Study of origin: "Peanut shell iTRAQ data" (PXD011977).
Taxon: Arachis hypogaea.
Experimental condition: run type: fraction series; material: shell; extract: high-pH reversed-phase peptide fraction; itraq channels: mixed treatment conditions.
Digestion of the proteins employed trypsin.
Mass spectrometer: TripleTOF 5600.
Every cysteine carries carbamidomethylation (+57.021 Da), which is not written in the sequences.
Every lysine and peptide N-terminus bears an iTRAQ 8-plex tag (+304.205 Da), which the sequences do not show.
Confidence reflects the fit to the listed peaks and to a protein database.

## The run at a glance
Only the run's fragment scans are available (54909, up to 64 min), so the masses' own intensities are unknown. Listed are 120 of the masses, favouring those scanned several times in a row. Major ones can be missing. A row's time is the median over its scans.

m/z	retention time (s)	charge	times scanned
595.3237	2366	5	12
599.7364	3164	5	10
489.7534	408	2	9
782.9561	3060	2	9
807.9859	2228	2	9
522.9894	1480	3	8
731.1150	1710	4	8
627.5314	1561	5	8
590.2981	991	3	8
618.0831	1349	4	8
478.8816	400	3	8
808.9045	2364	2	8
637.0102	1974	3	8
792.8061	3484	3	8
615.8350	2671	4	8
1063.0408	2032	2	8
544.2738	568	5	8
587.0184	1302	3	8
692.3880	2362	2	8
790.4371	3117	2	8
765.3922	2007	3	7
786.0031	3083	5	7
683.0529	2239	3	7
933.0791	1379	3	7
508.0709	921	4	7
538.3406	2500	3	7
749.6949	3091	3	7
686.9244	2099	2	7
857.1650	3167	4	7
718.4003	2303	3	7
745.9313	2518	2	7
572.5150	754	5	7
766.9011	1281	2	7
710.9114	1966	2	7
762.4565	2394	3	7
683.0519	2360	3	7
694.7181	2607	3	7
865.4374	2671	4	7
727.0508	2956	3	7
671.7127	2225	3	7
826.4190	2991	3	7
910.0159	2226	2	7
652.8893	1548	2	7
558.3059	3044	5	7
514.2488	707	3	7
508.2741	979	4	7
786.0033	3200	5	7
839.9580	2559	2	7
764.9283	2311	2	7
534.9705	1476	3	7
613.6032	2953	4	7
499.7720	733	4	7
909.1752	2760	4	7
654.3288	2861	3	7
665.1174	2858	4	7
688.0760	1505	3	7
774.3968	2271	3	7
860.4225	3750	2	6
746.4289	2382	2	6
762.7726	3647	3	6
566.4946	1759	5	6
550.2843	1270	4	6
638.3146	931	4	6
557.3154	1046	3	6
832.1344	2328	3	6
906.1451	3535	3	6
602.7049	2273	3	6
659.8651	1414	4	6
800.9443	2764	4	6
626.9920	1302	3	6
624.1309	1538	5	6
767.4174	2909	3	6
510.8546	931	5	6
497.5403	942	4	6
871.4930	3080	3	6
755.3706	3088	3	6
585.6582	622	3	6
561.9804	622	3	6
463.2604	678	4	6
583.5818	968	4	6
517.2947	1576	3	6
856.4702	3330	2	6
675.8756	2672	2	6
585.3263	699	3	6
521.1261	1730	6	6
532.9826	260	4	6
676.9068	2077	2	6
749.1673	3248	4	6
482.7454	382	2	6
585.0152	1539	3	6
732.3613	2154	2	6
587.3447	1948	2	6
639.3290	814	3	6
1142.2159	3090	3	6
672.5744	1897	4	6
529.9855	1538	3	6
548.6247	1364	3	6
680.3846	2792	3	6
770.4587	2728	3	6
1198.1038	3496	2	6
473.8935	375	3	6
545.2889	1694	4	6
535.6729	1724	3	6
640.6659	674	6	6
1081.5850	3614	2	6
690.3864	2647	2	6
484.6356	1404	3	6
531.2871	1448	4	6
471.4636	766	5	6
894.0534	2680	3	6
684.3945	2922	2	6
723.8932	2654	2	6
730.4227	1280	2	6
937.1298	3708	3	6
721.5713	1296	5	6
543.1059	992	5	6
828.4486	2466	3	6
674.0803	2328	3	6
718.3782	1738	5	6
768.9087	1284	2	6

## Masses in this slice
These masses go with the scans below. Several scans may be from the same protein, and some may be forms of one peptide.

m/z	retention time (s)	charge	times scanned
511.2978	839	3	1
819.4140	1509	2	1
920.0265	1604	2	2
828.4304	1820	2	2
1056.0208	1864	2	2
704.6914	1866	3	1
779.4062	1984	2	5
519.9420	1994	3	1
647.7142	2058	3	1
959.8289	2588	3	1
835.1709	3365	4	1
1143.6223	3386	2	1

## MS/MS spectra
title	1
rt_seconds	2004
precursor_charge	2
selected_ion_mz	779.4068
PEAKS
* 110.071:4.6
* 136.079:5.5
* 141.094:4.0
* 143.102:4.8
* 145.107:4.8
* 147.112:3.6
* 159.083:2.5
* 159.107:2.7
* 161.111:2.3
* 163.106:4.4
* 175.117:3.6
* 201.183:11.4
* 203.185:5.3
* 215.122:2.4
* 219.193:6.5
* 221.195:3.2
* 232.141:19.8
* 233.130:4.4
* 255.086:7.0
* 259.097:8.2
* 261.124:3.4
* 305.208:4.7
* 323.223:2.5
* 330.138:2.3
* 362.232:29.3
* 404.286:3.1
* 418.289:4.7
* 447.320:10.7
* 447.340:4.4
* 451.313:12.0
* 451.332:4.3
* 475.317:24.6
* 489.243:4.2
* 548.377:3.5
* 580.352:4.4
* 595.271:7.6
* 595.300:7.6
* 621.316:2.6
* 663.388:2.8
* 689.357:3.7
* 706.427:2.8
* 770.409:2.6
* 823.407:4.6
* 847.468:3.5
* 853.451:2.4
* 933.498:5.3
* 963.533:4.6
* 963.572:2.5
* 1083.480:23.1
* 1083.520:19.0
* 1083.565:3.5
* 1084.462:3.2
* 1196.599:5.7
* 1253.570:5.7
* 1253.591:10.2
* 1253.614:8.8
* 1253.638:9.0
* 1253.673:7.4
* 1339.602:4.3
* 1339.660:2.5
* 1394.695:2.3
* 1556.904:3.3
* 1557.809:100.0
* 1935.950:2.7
Assignments: y1 (175.117) | y2 (232.141) | y7 (823.407) | y9 (1083.520) | y10 (1196.599) | b1 (362.232) | b2 (475.317) | b6 (963.533) | y3-NH3 (330.138) | a2 (447.320) | precursor-H2O++ (770.409) | immonium Y (136.079)
Rank 1: GIPYLN[+0.9840]TFDGR [high, 95%]
Source protein: a variant or close relative of 40S ribosomal protein S4 (Ahy_A07g031815, A0A444YDJ9)

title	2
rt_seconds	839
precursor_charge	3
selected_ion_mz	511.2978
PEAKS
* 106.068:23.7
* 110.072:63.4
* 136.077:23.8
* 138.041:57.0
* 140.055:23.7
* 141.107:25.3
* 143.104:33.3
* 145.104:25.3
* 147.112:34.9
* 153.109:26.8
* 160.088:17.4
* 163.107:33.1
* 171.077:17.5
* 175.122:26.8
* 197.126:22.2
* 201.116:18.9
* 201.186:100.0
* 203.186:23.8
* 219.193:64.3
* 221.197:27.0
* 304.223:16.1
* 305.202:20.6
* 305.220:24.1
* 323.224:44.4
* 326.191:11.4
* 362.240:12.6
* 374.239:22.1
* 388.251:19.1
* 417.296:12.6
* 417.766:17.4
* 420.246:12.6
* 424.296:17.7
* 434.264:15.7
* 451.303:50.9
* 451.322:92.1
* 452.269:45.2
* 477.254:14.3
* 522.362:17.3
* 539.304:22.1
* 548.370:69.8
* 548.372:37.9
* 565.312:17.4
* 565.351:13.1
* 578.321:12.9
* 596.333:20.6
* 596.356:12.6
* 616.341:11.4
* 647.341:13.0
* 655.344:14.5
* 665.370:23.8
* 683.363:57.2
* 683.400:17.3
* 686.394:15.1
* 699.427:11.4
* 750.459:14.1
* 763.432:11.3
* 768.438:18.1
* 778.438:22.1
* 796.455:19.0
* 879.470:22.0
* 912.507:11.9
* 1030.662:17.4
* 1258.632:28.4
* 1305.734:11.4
Assignments: y1 (451.322) | y2 (548.370) | b2 (539.304) | b3 (596.333) | b4 (683.363) | b5 (796.455) | b3-H2O (578.321) | b5-H2O (778.438)
Rank 1: FSGSLTSPK [very high, 99%]
Source protein: Outer envelope pore protein (Ahy_A08g039182, A0A445BW01)

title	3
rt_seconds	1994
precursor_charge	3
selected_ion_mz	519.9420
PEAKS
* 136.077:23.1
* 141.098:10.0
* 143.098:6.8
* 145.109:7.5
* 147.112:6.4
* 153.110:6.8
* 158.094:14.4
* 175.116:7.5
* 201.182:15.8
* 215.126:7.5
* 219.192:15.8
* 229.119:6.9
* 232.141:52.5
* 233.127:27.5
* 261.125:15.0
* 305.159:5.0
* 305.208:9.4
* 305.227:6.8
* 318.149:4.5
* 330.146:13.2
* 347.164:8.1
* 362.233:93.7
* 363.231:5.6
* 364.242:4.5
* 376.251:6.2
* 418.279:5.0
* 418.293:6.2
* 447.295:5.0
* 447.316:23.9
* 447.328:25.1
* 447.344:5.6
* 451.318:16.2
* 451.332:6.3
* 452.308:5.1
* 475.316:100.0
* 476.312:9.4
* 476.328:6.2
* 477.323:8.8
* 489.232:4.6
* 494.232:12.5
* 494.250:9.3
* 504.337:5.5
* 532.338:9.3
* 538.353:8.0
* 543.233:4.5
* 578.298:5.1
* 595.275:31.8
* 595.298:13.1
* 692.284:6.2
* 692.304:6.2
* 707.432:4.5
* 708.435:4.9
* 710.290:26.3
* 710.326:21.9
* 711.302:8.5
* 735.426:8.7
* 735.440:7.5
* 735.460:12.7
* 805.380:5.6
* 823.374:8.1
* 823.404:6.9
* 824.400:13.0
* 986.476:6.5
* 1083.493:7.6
Assignments: y1 (175.116) | y2 (232.141) | y3 (347.164) | y4 (494.232) | y5 (595.275) | b1 (362.233) | b2 (475.316) | b4 (735.440) | y1-NH3 (158.094) | y3-NH3 (330.146) | y6-NH3 (692.304) | y7-NH3 (805.380) | a2 (447.328) | a4 (707.432) | immonium Y (136.077) | a4 iso1 (708.435)
Rank 1: GIPYLNTFDGR at M+1 [low, 60%]; GIPYLN[+0.9840]TFDGR [very low, 25%]
Source protein: a variant or close relative of 40S ribosomal protein S4 (Ahy_A07g031815, A0A444YDJ9)

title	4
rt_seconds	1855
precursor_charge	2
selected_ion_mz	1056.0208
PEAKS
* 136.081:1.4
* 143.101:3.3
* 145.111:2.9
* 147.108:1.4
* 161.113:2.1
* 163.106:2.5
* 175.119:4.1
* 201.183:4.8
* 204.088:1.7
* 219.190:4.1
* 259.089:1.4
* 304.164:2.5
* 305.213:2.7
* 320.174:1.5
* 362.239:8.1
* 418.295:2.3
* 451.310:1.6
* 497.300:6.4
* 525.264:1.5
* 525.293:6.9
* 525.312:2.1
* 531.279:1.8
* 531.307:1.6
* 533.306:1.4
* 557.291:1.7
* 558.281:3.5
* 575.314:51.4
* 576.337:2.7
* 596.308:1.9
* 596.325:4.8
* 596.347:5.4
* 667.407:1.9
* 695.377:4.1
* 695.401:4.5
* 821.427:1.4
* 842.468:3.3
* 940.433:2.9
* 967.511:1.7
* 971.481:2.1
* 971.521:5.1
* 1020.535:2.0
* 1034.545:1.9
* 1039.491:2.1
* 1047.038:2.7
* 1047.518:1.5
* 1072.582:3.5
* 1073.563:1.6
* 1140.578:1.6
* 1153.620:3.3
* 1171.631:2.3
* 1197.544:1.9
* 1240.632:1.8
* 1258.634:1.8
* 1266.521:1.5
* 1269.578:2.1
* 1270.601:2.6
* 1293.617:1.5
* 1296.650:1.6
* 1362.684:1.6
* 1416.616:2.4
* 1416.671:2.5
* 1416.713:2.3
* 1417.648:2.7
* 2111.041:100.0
Assignments: y1 (175.119) | y5 (575.314) | y8 (940.433) | y9 (1039.491) | y11 (1269.578) | y12 (1416.671) | b1 (362.239) | b2 (525.293) | b3 (596.325) | b4 (695.401) | b5 (842.468) | b6 (971.521) | b7 (1072.582) | b8 (1171.631) | y5-NH3 (558.281) | b8-H2O (1153.620) | b9-H2O (1240.632) | a2 (497.300) | a4 (667.407) | precursor-H2O++ (1047.038) | precursor-NH3++ (1047.518) | cleaved tag (305.213)
Rank 1: GYAVFETVSYDPTTTR [very high, 99%]
Source protein: Dirigent protein (Ahy_A03g015691, A0A445E147)

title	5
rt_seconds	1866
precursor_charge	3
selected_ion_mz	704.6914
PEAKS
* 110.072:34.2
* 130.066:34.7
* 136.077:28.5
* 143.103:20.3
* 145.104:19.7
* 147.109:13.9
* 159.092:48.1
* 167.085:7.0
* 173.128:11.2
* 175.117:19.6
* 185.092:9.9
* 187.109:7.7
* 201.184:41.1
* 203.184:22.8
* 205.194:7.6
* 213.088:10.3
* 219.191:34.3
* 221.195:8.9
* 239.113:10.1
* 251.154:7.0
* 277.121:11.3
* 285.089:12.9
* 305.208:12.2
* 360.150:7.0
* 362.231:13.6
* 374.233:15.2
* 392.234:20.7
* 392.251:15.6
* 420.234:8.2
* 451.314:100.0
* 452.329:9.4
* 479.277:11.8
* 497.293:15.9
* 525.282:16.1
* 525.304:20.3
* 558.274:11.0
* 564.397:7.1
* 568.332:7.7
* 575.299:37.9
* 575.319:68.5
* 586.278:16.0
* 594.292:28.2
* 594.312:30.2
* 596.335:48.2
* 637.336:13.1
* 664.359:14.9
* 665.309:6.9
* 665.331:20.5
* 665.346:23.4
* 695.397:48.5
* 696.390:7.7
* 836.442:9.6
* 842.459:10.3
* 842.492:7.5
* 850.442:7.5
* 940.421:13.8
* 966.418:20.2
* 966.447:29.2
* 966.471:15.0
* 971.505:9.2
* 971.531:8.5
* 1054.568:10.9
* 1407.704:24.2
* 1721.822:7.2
Assignments: y1 (175.117) | y5 (575.319) | y8 (940.421) | b1 (362.231) | b2 (525.304) | b3 (596.335) | b4 (695.397) | b5 (842.459) | b6 (971.505) | y5-NH3 (558.274) | b7-H2O (1054.568) | a2 (497.293) | a3 (568.332) | immonium Y (136.077) | cleaved tag (305.208)
Rank 1: GYAVFETVSYDPTTTR at M+1 [high, 90%]
Source protein: Dirigent protein (Ahy_A03g015691, A0A445E147)

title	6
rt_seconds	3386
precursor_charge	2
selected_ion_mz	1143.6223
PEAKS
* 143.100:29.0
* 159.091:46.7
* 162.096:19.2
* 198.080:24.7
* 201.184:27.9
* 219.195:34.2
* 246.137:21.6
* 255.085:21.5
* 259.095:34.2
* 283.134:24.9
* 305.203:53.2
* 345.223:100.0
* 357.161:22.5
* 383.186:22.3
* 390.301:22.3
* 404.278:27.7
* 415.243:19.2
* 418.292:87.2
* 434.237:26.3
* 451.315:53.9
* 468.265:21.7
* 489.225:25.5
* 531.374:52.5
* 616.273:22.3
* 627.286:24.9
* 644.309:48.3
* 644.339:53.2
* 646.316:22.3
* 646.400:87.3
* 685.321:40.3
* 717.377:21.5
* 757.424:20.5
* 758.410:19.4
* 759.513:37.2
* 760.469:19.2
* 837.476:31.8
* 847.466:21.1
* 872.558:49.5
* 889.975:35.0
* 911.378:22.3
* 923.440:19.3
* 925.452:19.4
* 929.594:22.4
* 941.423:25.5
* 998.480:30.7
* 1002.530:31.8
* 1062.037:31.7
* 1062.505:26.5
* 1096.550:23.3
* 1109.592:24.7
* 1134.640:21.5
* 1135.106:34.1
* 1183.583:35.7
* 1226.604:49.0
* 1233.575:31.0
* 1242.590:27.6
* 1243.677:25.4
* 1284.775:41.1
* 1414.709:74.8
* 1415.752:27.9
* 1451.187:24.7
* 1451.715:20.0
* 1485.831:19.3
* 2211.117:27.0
Assignments: y3 (345.223) | y6 (644.339) | y7 (757.424) | y10 (1002.530) | y12 (1243.677) | y14 (1414.709) | b1 (418.292) | b2 (531.374) | b3 (646.400) | b6 (929.594) | b9 (1284.775) | a1 (390.301) | precursor-H2O++ (1134.640)
Rank 1: IIDLIGNQISGTIPSDIGR [high, 90%]
Source protein: Leucine-rich repeat-containing N-terminal plant-type domain-containing protein (Ahy_A08g039096, A0A445BV85)

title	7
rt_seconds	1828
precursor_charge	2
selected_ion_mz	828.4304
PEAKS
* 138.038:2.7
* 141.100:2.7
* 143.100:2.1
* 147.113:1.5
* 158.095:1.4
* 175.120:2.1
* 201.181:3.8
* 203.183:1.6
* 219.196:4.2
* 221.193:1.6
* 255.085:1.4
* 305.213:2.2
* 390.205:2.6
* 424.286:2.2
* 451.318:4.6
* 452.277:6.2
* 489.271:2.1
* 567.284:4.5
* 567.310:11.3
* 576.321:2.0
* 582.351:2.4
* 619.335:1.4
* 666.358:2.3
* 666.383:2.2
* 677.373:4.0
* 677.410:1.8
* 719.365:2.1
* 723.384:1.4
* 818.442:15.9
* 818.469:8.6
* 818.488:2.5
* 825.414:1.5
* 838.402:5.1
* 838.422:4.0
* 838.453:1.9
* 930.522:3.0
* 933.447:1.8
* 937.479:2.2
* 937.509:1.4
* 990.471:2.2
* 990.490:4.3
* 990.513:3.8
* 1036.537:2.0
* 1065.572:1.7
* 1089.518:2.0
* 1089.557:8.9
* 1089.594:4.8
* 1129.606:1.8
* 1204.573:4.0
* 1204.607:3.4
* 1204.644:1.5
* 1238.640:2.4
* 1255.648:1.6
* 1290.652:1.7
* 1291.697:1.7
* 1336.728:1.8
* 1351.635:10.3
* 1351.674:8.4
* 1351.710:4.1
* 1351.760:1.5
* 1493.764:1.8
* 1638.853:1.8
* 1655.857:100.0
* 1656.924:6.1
Assignments: y1 (175.120) | y4 (390.205) | y5 (489.271) | y8 (818.442) | y10 (990.513) | y11 (1089.557) | y12 (1204.607) | b1 (452.277) | b2 (567.310) | b3 (666.383) | b4 (723.384) | b5 (838.422) | b6 (937.479) | b7 (1036.537) | y1-NH3 (158.095) | a1 (424.286) | precursor (1655.857) | cleaved tag (305.213)
Rank 1: FDVGN[+0.9840]VVMVTGGR [very high, 99%]
Source protein: 40S ribosomal protein S4 (Ahy_A07g031815, A0A444YDJ9)

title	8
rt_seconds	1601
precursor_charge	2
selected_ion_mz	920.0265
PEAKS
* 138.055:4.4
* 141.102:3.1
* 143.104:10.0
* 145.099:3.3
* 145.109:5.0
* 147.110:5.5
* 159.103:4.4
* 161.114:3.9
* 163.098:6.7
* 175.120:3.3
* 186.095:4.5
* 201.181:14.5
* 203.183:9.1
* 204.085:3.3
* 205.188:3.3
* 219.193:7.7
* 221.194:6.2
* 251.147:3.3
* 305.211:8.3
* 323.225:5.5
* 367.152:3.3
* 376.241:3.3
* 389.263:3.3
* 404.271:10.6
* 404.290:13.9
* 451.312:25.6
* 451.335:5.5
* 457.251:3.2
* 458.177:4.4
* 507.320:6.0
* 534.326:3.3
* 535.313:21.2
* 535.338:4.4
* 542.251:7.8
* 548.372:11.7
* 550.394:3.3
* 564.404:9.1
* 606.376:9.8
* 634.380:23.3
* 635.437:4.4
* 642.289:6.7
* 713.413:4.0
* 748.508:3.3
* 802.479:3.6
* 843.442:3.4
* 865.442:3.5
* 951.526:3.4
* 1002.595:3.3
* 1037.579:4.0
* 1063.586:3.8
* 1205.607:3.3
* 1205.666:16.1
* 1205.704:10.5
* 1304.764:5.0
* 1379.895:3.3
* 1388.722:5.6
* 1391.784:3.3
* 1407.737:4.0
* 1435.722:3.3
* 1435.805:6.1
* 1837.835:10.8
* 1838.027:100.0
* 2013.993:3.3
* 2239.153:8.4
Assignments: y1 (451.312) | y2 (564.404) | y3 (635.437) | y6 (1037.579) | y8 (1205.704) | y9 (1304.764) | y10 (1435.805) | b2 (535.313) | b3 (634.380) | b5 (802.479) | a2 (507.320) | internal PACELA (642.289) | cleaved tag (305.211)
Rank 1: VMVPACELAIK [very high, 99%]
Source protein: Carboxypeptidase (Ahy_B09g098868, A0A444XSB2)

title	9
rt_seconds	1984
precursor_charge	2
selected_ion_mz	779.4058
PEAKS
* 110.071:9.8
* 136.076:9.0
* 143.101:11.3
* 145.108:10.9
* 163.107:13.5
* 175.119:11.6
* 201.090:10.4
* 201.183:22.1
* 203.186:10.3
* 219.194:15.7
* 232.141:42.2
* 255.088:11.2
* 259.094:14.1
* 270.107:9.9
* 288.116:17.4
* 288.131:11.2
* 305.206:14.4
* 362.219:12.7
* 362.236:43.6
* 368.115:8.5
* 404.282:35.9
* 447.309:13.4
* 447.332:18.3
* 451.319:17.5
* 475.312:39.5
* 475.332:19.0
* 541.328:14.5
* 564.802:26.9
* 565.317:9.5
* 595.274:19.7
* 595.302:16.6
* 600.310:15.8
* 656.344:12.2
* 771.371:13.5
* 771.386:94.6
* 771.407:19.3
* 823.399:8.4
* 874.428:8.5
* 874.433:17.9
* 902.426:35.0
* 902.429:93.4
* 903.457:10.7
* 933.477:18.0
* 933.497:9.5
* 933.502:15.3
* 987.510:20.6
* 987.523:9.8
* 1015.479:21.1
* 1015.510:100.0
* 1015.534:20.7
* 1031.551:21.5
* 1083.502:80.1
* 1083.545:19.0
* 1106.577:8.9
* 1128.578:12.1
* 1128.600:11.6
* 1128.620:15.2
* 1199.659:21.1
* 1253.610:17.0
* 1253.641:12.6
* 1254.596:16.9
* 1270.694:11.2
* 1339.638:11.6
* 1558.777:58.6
Same precursor as scan 1 and at about the same time. The peaks in common include that scan's b1, b2, y1, y2, y7 and y9.
Assignments: y1 (175.119) | y2 (232.141) | y5 (595.274) | y7 (823.399) | y9 (1083.502) | b1 (362.236) | b2 (475.312) | a2 (447.332) | immonium Y (136.076)
Rank 1: GIPYLN[+0.9840]TFDGR [high, 95%]
Source protein: a variant or close relative of 40S ribosomal protein S4 (Ahy_A07g031815, A0A444YDJ9)

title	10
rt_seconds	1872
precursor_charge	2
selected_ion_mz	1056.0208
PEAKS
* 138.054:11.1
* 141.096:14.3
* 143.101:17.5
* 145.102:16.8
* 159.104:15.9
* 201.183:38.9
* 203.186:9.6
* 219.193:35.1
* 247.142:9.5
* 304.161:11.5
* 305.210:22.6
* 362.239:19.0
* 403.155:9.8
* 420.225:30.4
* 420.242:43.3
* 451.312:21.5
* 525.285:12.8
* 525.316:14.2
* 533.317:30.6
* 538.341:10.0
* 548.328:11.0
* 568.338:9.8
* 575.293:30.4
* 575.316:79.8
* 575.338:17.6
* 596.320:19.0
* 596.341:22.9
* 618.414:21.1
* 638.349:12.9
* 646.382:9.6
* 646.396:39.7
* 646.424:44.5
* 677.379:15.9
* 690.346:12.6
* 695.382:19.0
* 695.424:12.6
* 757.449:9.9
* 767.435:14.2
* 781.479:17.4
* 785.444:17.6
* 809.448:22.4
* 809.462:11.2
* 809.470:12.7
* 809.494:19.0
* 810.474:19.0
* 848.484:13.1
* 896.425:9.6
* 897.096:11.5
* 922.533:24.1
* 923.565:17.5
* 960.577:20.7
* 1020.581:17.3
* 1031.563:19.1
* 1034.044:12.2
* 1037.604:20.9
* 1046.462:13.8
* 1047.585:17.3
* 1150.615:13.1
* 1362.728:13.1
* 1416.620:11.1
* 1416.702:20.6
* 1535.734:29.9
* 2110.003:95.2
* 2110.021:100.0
Assignments: y5 (575.316) | y6 (690.346) | b1 (362.239) | b3 (596.341) | b4-H2O (677.379) | a3 (568.338) | cleaved tag (305.210)
Rank 1: GYAVFETVSYDPTTTR [moderate, 70%]; something else [very low, 30%]
Source protein: Dirigent protein (Ahy_A03g015691, A0A445E147), if the peptide is right

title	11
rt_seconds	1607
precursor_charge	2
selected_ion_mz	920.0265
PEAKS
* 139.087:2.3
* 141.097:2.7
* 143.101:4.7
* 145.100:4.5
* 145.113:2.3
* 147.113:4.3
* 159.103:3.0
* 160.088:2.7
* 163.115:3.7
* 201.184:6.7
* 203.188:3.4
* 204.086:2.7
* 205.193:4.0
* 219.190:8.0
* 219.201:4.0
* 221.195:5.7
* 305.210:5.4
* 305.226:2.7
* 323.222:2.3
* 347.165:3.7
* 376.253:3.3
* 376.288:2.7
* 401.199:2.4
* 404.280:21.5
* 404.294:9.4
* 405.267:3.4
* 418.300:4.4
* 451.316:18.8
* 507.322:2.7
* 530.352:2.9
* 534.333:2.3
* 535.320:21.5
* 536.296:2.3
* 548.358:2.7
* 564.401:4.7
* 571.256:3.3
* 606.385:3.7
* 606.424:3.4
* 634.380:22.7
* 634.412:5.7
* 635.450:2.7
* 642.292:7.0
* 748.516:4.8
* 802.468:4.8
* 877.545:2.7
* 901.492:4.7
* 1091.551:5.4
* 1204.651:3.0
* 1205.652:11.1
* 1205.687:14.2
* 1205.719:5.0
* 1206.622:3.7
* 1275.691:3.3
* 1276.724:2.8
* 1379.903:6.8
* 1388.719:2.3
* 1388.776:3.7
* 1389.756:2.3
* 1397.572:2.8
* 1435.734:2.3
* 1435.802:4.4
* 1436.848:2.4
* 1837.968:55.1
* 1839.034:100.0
Same precursor as scan 8 and at about the same time. Shared peaks include that scan's b2, b3, b5, y1, y2, y3, y8 and y10.
Assignments: y1 (451.316) | y2 (564.401) | y3 (635.450) | y4 (748.516) | y8 (1205.687) | y10 (1435.802) | b1 (404.280) | b2 (535.320) | b3 (634.380) | b5 (802.468) | b7 (1091.551) | b8 (1204.651) | b9 (1275.691) | b10 (1388.776) | a1 (376.288) | a2 (507.322) | a3 (606.385) | internal PACEL (571.256) | internal PACELA (642.292) | cleaved tag (305.210)
Rank 1: VMVPACELAIK [very high, 99%]
Source protein: Carboxypeptidase (Ahy_B09g098868, A0A444XSB2)

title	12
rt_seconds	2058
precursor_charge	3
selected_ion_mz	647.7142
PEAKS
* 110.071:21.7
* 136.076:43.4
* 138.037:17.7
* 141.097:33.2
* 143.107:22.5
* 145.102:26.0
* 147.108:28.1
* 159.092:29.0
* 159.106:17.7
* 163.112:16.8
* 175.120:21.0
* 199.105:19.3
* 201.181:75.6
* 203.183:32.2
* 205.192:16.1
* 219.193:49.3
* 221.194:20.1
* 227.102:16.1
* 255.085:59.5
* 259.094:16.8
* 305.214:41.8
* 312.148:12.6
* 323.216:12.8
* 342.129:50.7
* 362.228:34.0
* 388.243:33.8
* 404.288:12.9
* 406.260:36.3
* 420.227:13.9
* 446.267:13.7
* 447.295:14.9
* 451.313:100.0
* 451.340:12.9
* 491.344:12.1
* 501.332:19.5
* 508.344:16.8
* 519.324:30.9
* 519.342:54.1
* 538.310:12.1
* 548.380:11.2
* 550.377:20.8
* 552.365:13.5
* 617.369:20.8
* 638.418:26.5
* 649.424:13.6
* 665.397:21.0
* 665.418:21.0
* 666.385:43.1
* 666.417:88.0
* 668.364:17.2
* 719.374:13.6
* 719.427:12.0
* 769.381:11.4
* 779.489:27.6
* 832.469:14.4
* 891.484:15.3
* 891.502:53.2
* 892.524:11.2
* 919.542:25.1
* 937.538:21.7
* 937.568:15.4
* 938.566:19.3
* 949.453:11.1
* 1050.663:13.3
Assignments: y1 (451.313) | y2 (550.377) | y3 (665.418) | y5 (891.502) | b1 (406.260) | b2 (519.342) | b3 (666.417) | b4 (779.489) | b6 (937.568) | b7 (1050.663) | b2-H2O (501.332) | b6-H2O (919.542) | a2 (491.344) | a3 (638.418) | internal PED (342.129) | cleaved tag (305.214)
Rank 1: TIFITGLPEDVK [very high, 99%]
Source protein: RRM domain-containing protein (Ahy_B04g068942, A0A444ZB65)

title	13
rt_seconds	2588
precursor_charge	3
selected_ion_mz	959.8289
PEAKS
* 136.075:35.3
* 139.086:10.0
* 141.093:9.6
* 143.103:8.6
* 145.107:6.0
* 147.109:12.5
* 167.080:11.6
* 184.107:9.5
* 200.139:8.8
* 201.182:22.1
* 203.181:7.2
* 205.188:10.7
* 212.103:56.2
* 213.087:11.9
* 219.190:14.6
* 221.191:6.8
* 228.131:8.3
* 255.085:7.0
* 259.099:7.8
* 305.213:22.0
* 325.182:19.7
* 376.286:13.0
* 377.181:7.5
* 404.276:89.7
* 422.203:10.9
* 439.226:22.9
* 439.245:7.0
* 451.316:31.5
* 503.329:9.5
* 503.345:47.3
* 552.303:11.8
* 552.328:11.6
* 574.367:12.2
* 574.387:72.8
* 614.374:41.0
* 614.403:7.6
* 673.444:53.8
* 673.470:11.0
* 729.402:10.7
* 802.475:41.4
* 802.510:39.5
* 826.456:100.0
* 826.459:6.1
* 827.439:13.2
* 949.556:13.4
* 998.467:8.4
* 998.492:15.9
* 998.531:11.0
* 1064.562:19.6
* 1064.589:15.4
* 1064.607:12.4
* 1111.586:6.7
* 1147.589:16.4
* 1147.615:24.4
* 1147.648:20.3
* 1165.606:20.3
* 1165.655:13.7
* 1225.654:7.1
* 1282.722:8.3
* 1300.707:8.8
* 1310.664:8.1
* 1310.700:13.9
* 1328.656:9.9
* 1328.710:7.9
Assignments: y1 (451.316) | y2 (614.374) | y3 (729.402) | y4 (826.459) | y6 (998.492) | y7 (1111.586) | y8 (1225.654) | b1 (404.276) | b2 (503.345) | b3 (574.387) | b4 (673.444) | b5 (802.510) | b6 (949.556) | b7 (1064.589) | b8 (1165.655) | b9 (1328.710) | b8-H2O (1147.615) | b9-H2O (1310.700) | a1 (376.286) | a9 (1300.707) | internal PN-CO (184.107) | internal NL-CO (200.139) | internal PN (212.103) | internal DP (213.087) | internal NL (228.131) | internal PNL (325.182) | internal PNLN (439.226) | immonium Y (136.075) | cleaved tag (305.213)
Rank 1: VVAVEFDTYPNLNLGDPDYK [very high, 99%]
Source protein: Agglutinin (DS421_19g665300, A0A6B9VCJ7)

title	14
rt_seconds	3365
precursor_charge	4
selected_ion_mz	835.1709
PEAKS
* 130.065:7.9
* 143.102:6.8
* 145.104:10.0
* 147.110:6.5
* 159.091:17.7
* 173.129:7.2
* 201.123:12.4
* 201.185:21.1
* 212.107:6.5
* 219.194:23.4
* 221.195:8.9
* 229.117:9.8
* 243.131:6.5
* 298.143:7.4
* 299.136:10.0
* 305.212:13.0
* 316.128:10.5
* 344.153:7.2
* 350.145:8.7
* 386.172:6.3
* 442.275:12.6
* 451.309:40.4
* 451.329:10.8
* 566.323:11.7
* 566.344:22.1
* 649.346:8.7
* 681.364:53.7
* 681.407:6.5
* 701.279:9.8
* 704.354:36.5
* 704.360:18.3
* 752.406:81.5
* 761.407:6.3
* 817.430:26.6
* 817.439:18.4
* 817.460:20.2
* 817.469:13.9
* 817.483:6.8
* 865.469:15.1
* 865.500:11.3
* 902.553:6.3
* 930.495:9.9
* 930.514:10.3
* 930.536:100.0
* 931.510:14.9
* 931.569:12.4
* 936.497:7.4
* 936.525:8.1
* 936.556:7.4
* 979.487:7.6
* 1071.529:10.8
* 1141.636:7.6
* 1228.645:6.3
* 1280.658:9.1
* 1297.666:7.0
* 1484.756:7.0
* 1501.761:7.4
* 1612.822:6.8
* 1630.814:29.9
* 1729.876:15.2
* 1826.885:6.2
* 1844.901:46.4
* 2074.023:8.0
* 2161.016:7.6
Assignments: y1 (451.309) | y2 (566.344) | y3 (681.364) | y4 (752.406) | y5 (865.500) | y6 (936.525) | b1 (442.275) | b3 (704.360) | b4 (817.460) | b5 (930.536) | b7 (1141.636) | b8 (1228.645) | b10 (1501.761) | b11 (1630.814) | b12 (1729.876) | b13 (1844.901) | b14++ (979.487) | b9-H2O (1297.666) | b9-H2O++ (649.346) | b10-NH3 (1484.756) | b11-H2O (1612.822) | b13-H2O (1826.885) | b16-H2O++ (1071.529) | internal SL-CO (173.129) | internal SL (201.123) | internal DL (229.117) | internal LE (243.131) | internal PNS (299.136) | internal WE (316.128) | immonium W (159.091) | cleaved tag (305.212)
Rank 1: HFDLLPNSSWEVDIDSLEALADDK [very high, 99%]
Source protein: Aminotransferase class I/classII large domain-containing protein (Ahy_B08g093443, A0A444Y671)

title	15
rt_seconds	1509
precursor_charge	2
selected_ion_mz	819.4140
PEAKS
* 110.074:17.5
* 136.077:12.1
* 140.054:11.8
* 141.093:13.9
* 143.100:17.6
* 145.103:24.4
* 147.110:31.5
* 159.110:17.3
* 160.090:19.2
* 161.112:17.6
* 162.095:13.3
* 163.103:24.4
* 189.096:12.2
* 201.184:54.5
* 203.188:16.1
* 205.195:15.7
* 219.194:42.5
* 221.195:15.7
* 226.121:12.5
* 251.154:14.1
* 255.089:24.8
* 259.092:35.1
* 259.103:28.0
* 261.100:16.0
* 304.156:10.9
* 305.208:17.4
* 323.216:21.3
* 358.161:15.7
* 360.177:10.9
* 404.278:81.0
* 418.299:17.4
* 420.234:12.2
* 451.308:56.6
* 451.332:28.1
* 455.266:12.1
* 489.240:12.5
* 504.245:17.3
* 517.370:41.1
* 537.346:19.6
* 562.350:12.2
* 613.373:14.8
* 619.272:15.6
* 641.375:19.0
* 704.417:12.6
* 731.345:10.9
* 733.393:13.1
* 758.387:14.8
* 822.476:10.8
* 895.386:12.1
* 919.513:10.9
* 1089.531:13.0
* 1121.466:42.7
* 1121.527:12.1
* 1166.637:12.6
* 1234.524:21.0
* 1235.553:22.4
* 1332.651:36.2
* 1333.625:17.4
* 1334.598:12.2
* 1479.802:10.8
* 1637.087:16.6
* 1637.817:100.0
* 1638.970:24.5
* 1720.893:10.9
Assignments: y2 (304.156) | y4 (504.245) | y5 (619.272) | y7 (895.386) | y9 (1121.466) | b1 (404.278) | b2 (517.370)
Rank 1: VLPEFEDAEER [moderate, 70%]; something else [very low, 30%]
Source protein: J domain-containing protein (Ahy_Scaffold6g108031, A0A444WPT0), if the peptide is right

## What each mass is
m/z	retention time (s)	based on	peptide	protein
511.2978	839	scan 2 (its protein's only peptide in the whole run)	FSGSLTSPK	Outer envelope pore protein (A0A445BW01) (rests on one peptide)
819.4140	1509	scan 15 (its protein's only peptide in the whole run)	VLPEFEDAEER (uncertain)	J domain-containing protein (A0A444WPT0), if the peptide is right (rests on one peptide)
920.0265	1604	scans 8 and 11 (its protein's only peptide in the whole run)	VMVPACELAIK	Carboxypeptidase (A0A444XSB2) (rests on one peptide)
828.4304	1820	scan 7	FDVGN[+0.9840]VVMVTGGR	40S ribosomal protein S4 (A0A444YDJ9)
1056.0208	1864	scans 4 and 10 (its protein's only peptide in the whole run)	GYAVFETVSYDPTTTR	Dirigent protein (A0A445E147) (rests on one peptide)
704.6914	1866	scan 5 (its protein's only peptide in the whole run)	GYAVFETVSYDPTTTR at M+1	Dirigent protein (A0A445E147) (rests on one peptide)
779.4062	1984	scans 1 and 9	GIPYLN[+0.9840]TFDGR	a variant or close relative of 40S ribosomal protein S4 (A0A444YDJ9)
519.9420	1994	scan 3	GIPYLNTFDGR at M+1 (uncertain)	a variant or close relative of 40S ribosomal protein S4 (A0A444YDJ9)
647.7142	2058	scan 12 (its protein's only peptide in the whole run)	TIFITGLPEDVK	RRM domain-containing protein (A0A444ZB65) (rests on one peptide)
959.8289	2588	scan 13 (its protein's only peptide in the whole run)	VVAVEFDTYPNLNLGDPDYK	Agglutinin (A0A6B9VCJ7) (rests on one peptide)
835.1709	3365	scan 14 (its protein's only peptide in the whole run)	HFDLLPNSSWEVDIDSLEALADDK	Aminotransferase class I/classII large domain-containing protein (A0A444Y671) (rests on one peptide)
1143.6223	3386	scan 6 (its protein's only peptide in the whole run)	IIDLIGNQISGTIPSDIGR	Leucine-rich repeat-containing N-terminal plant-type domain-containing protein (A0A445BV85) (rests on one peptide)

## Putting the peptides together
- Scans 1, 3, 7 and 9: 2 peptides of 40S ribosomal protein S4 (Ahy_A07g031815, A0A444YDJ9) or of its close relatives.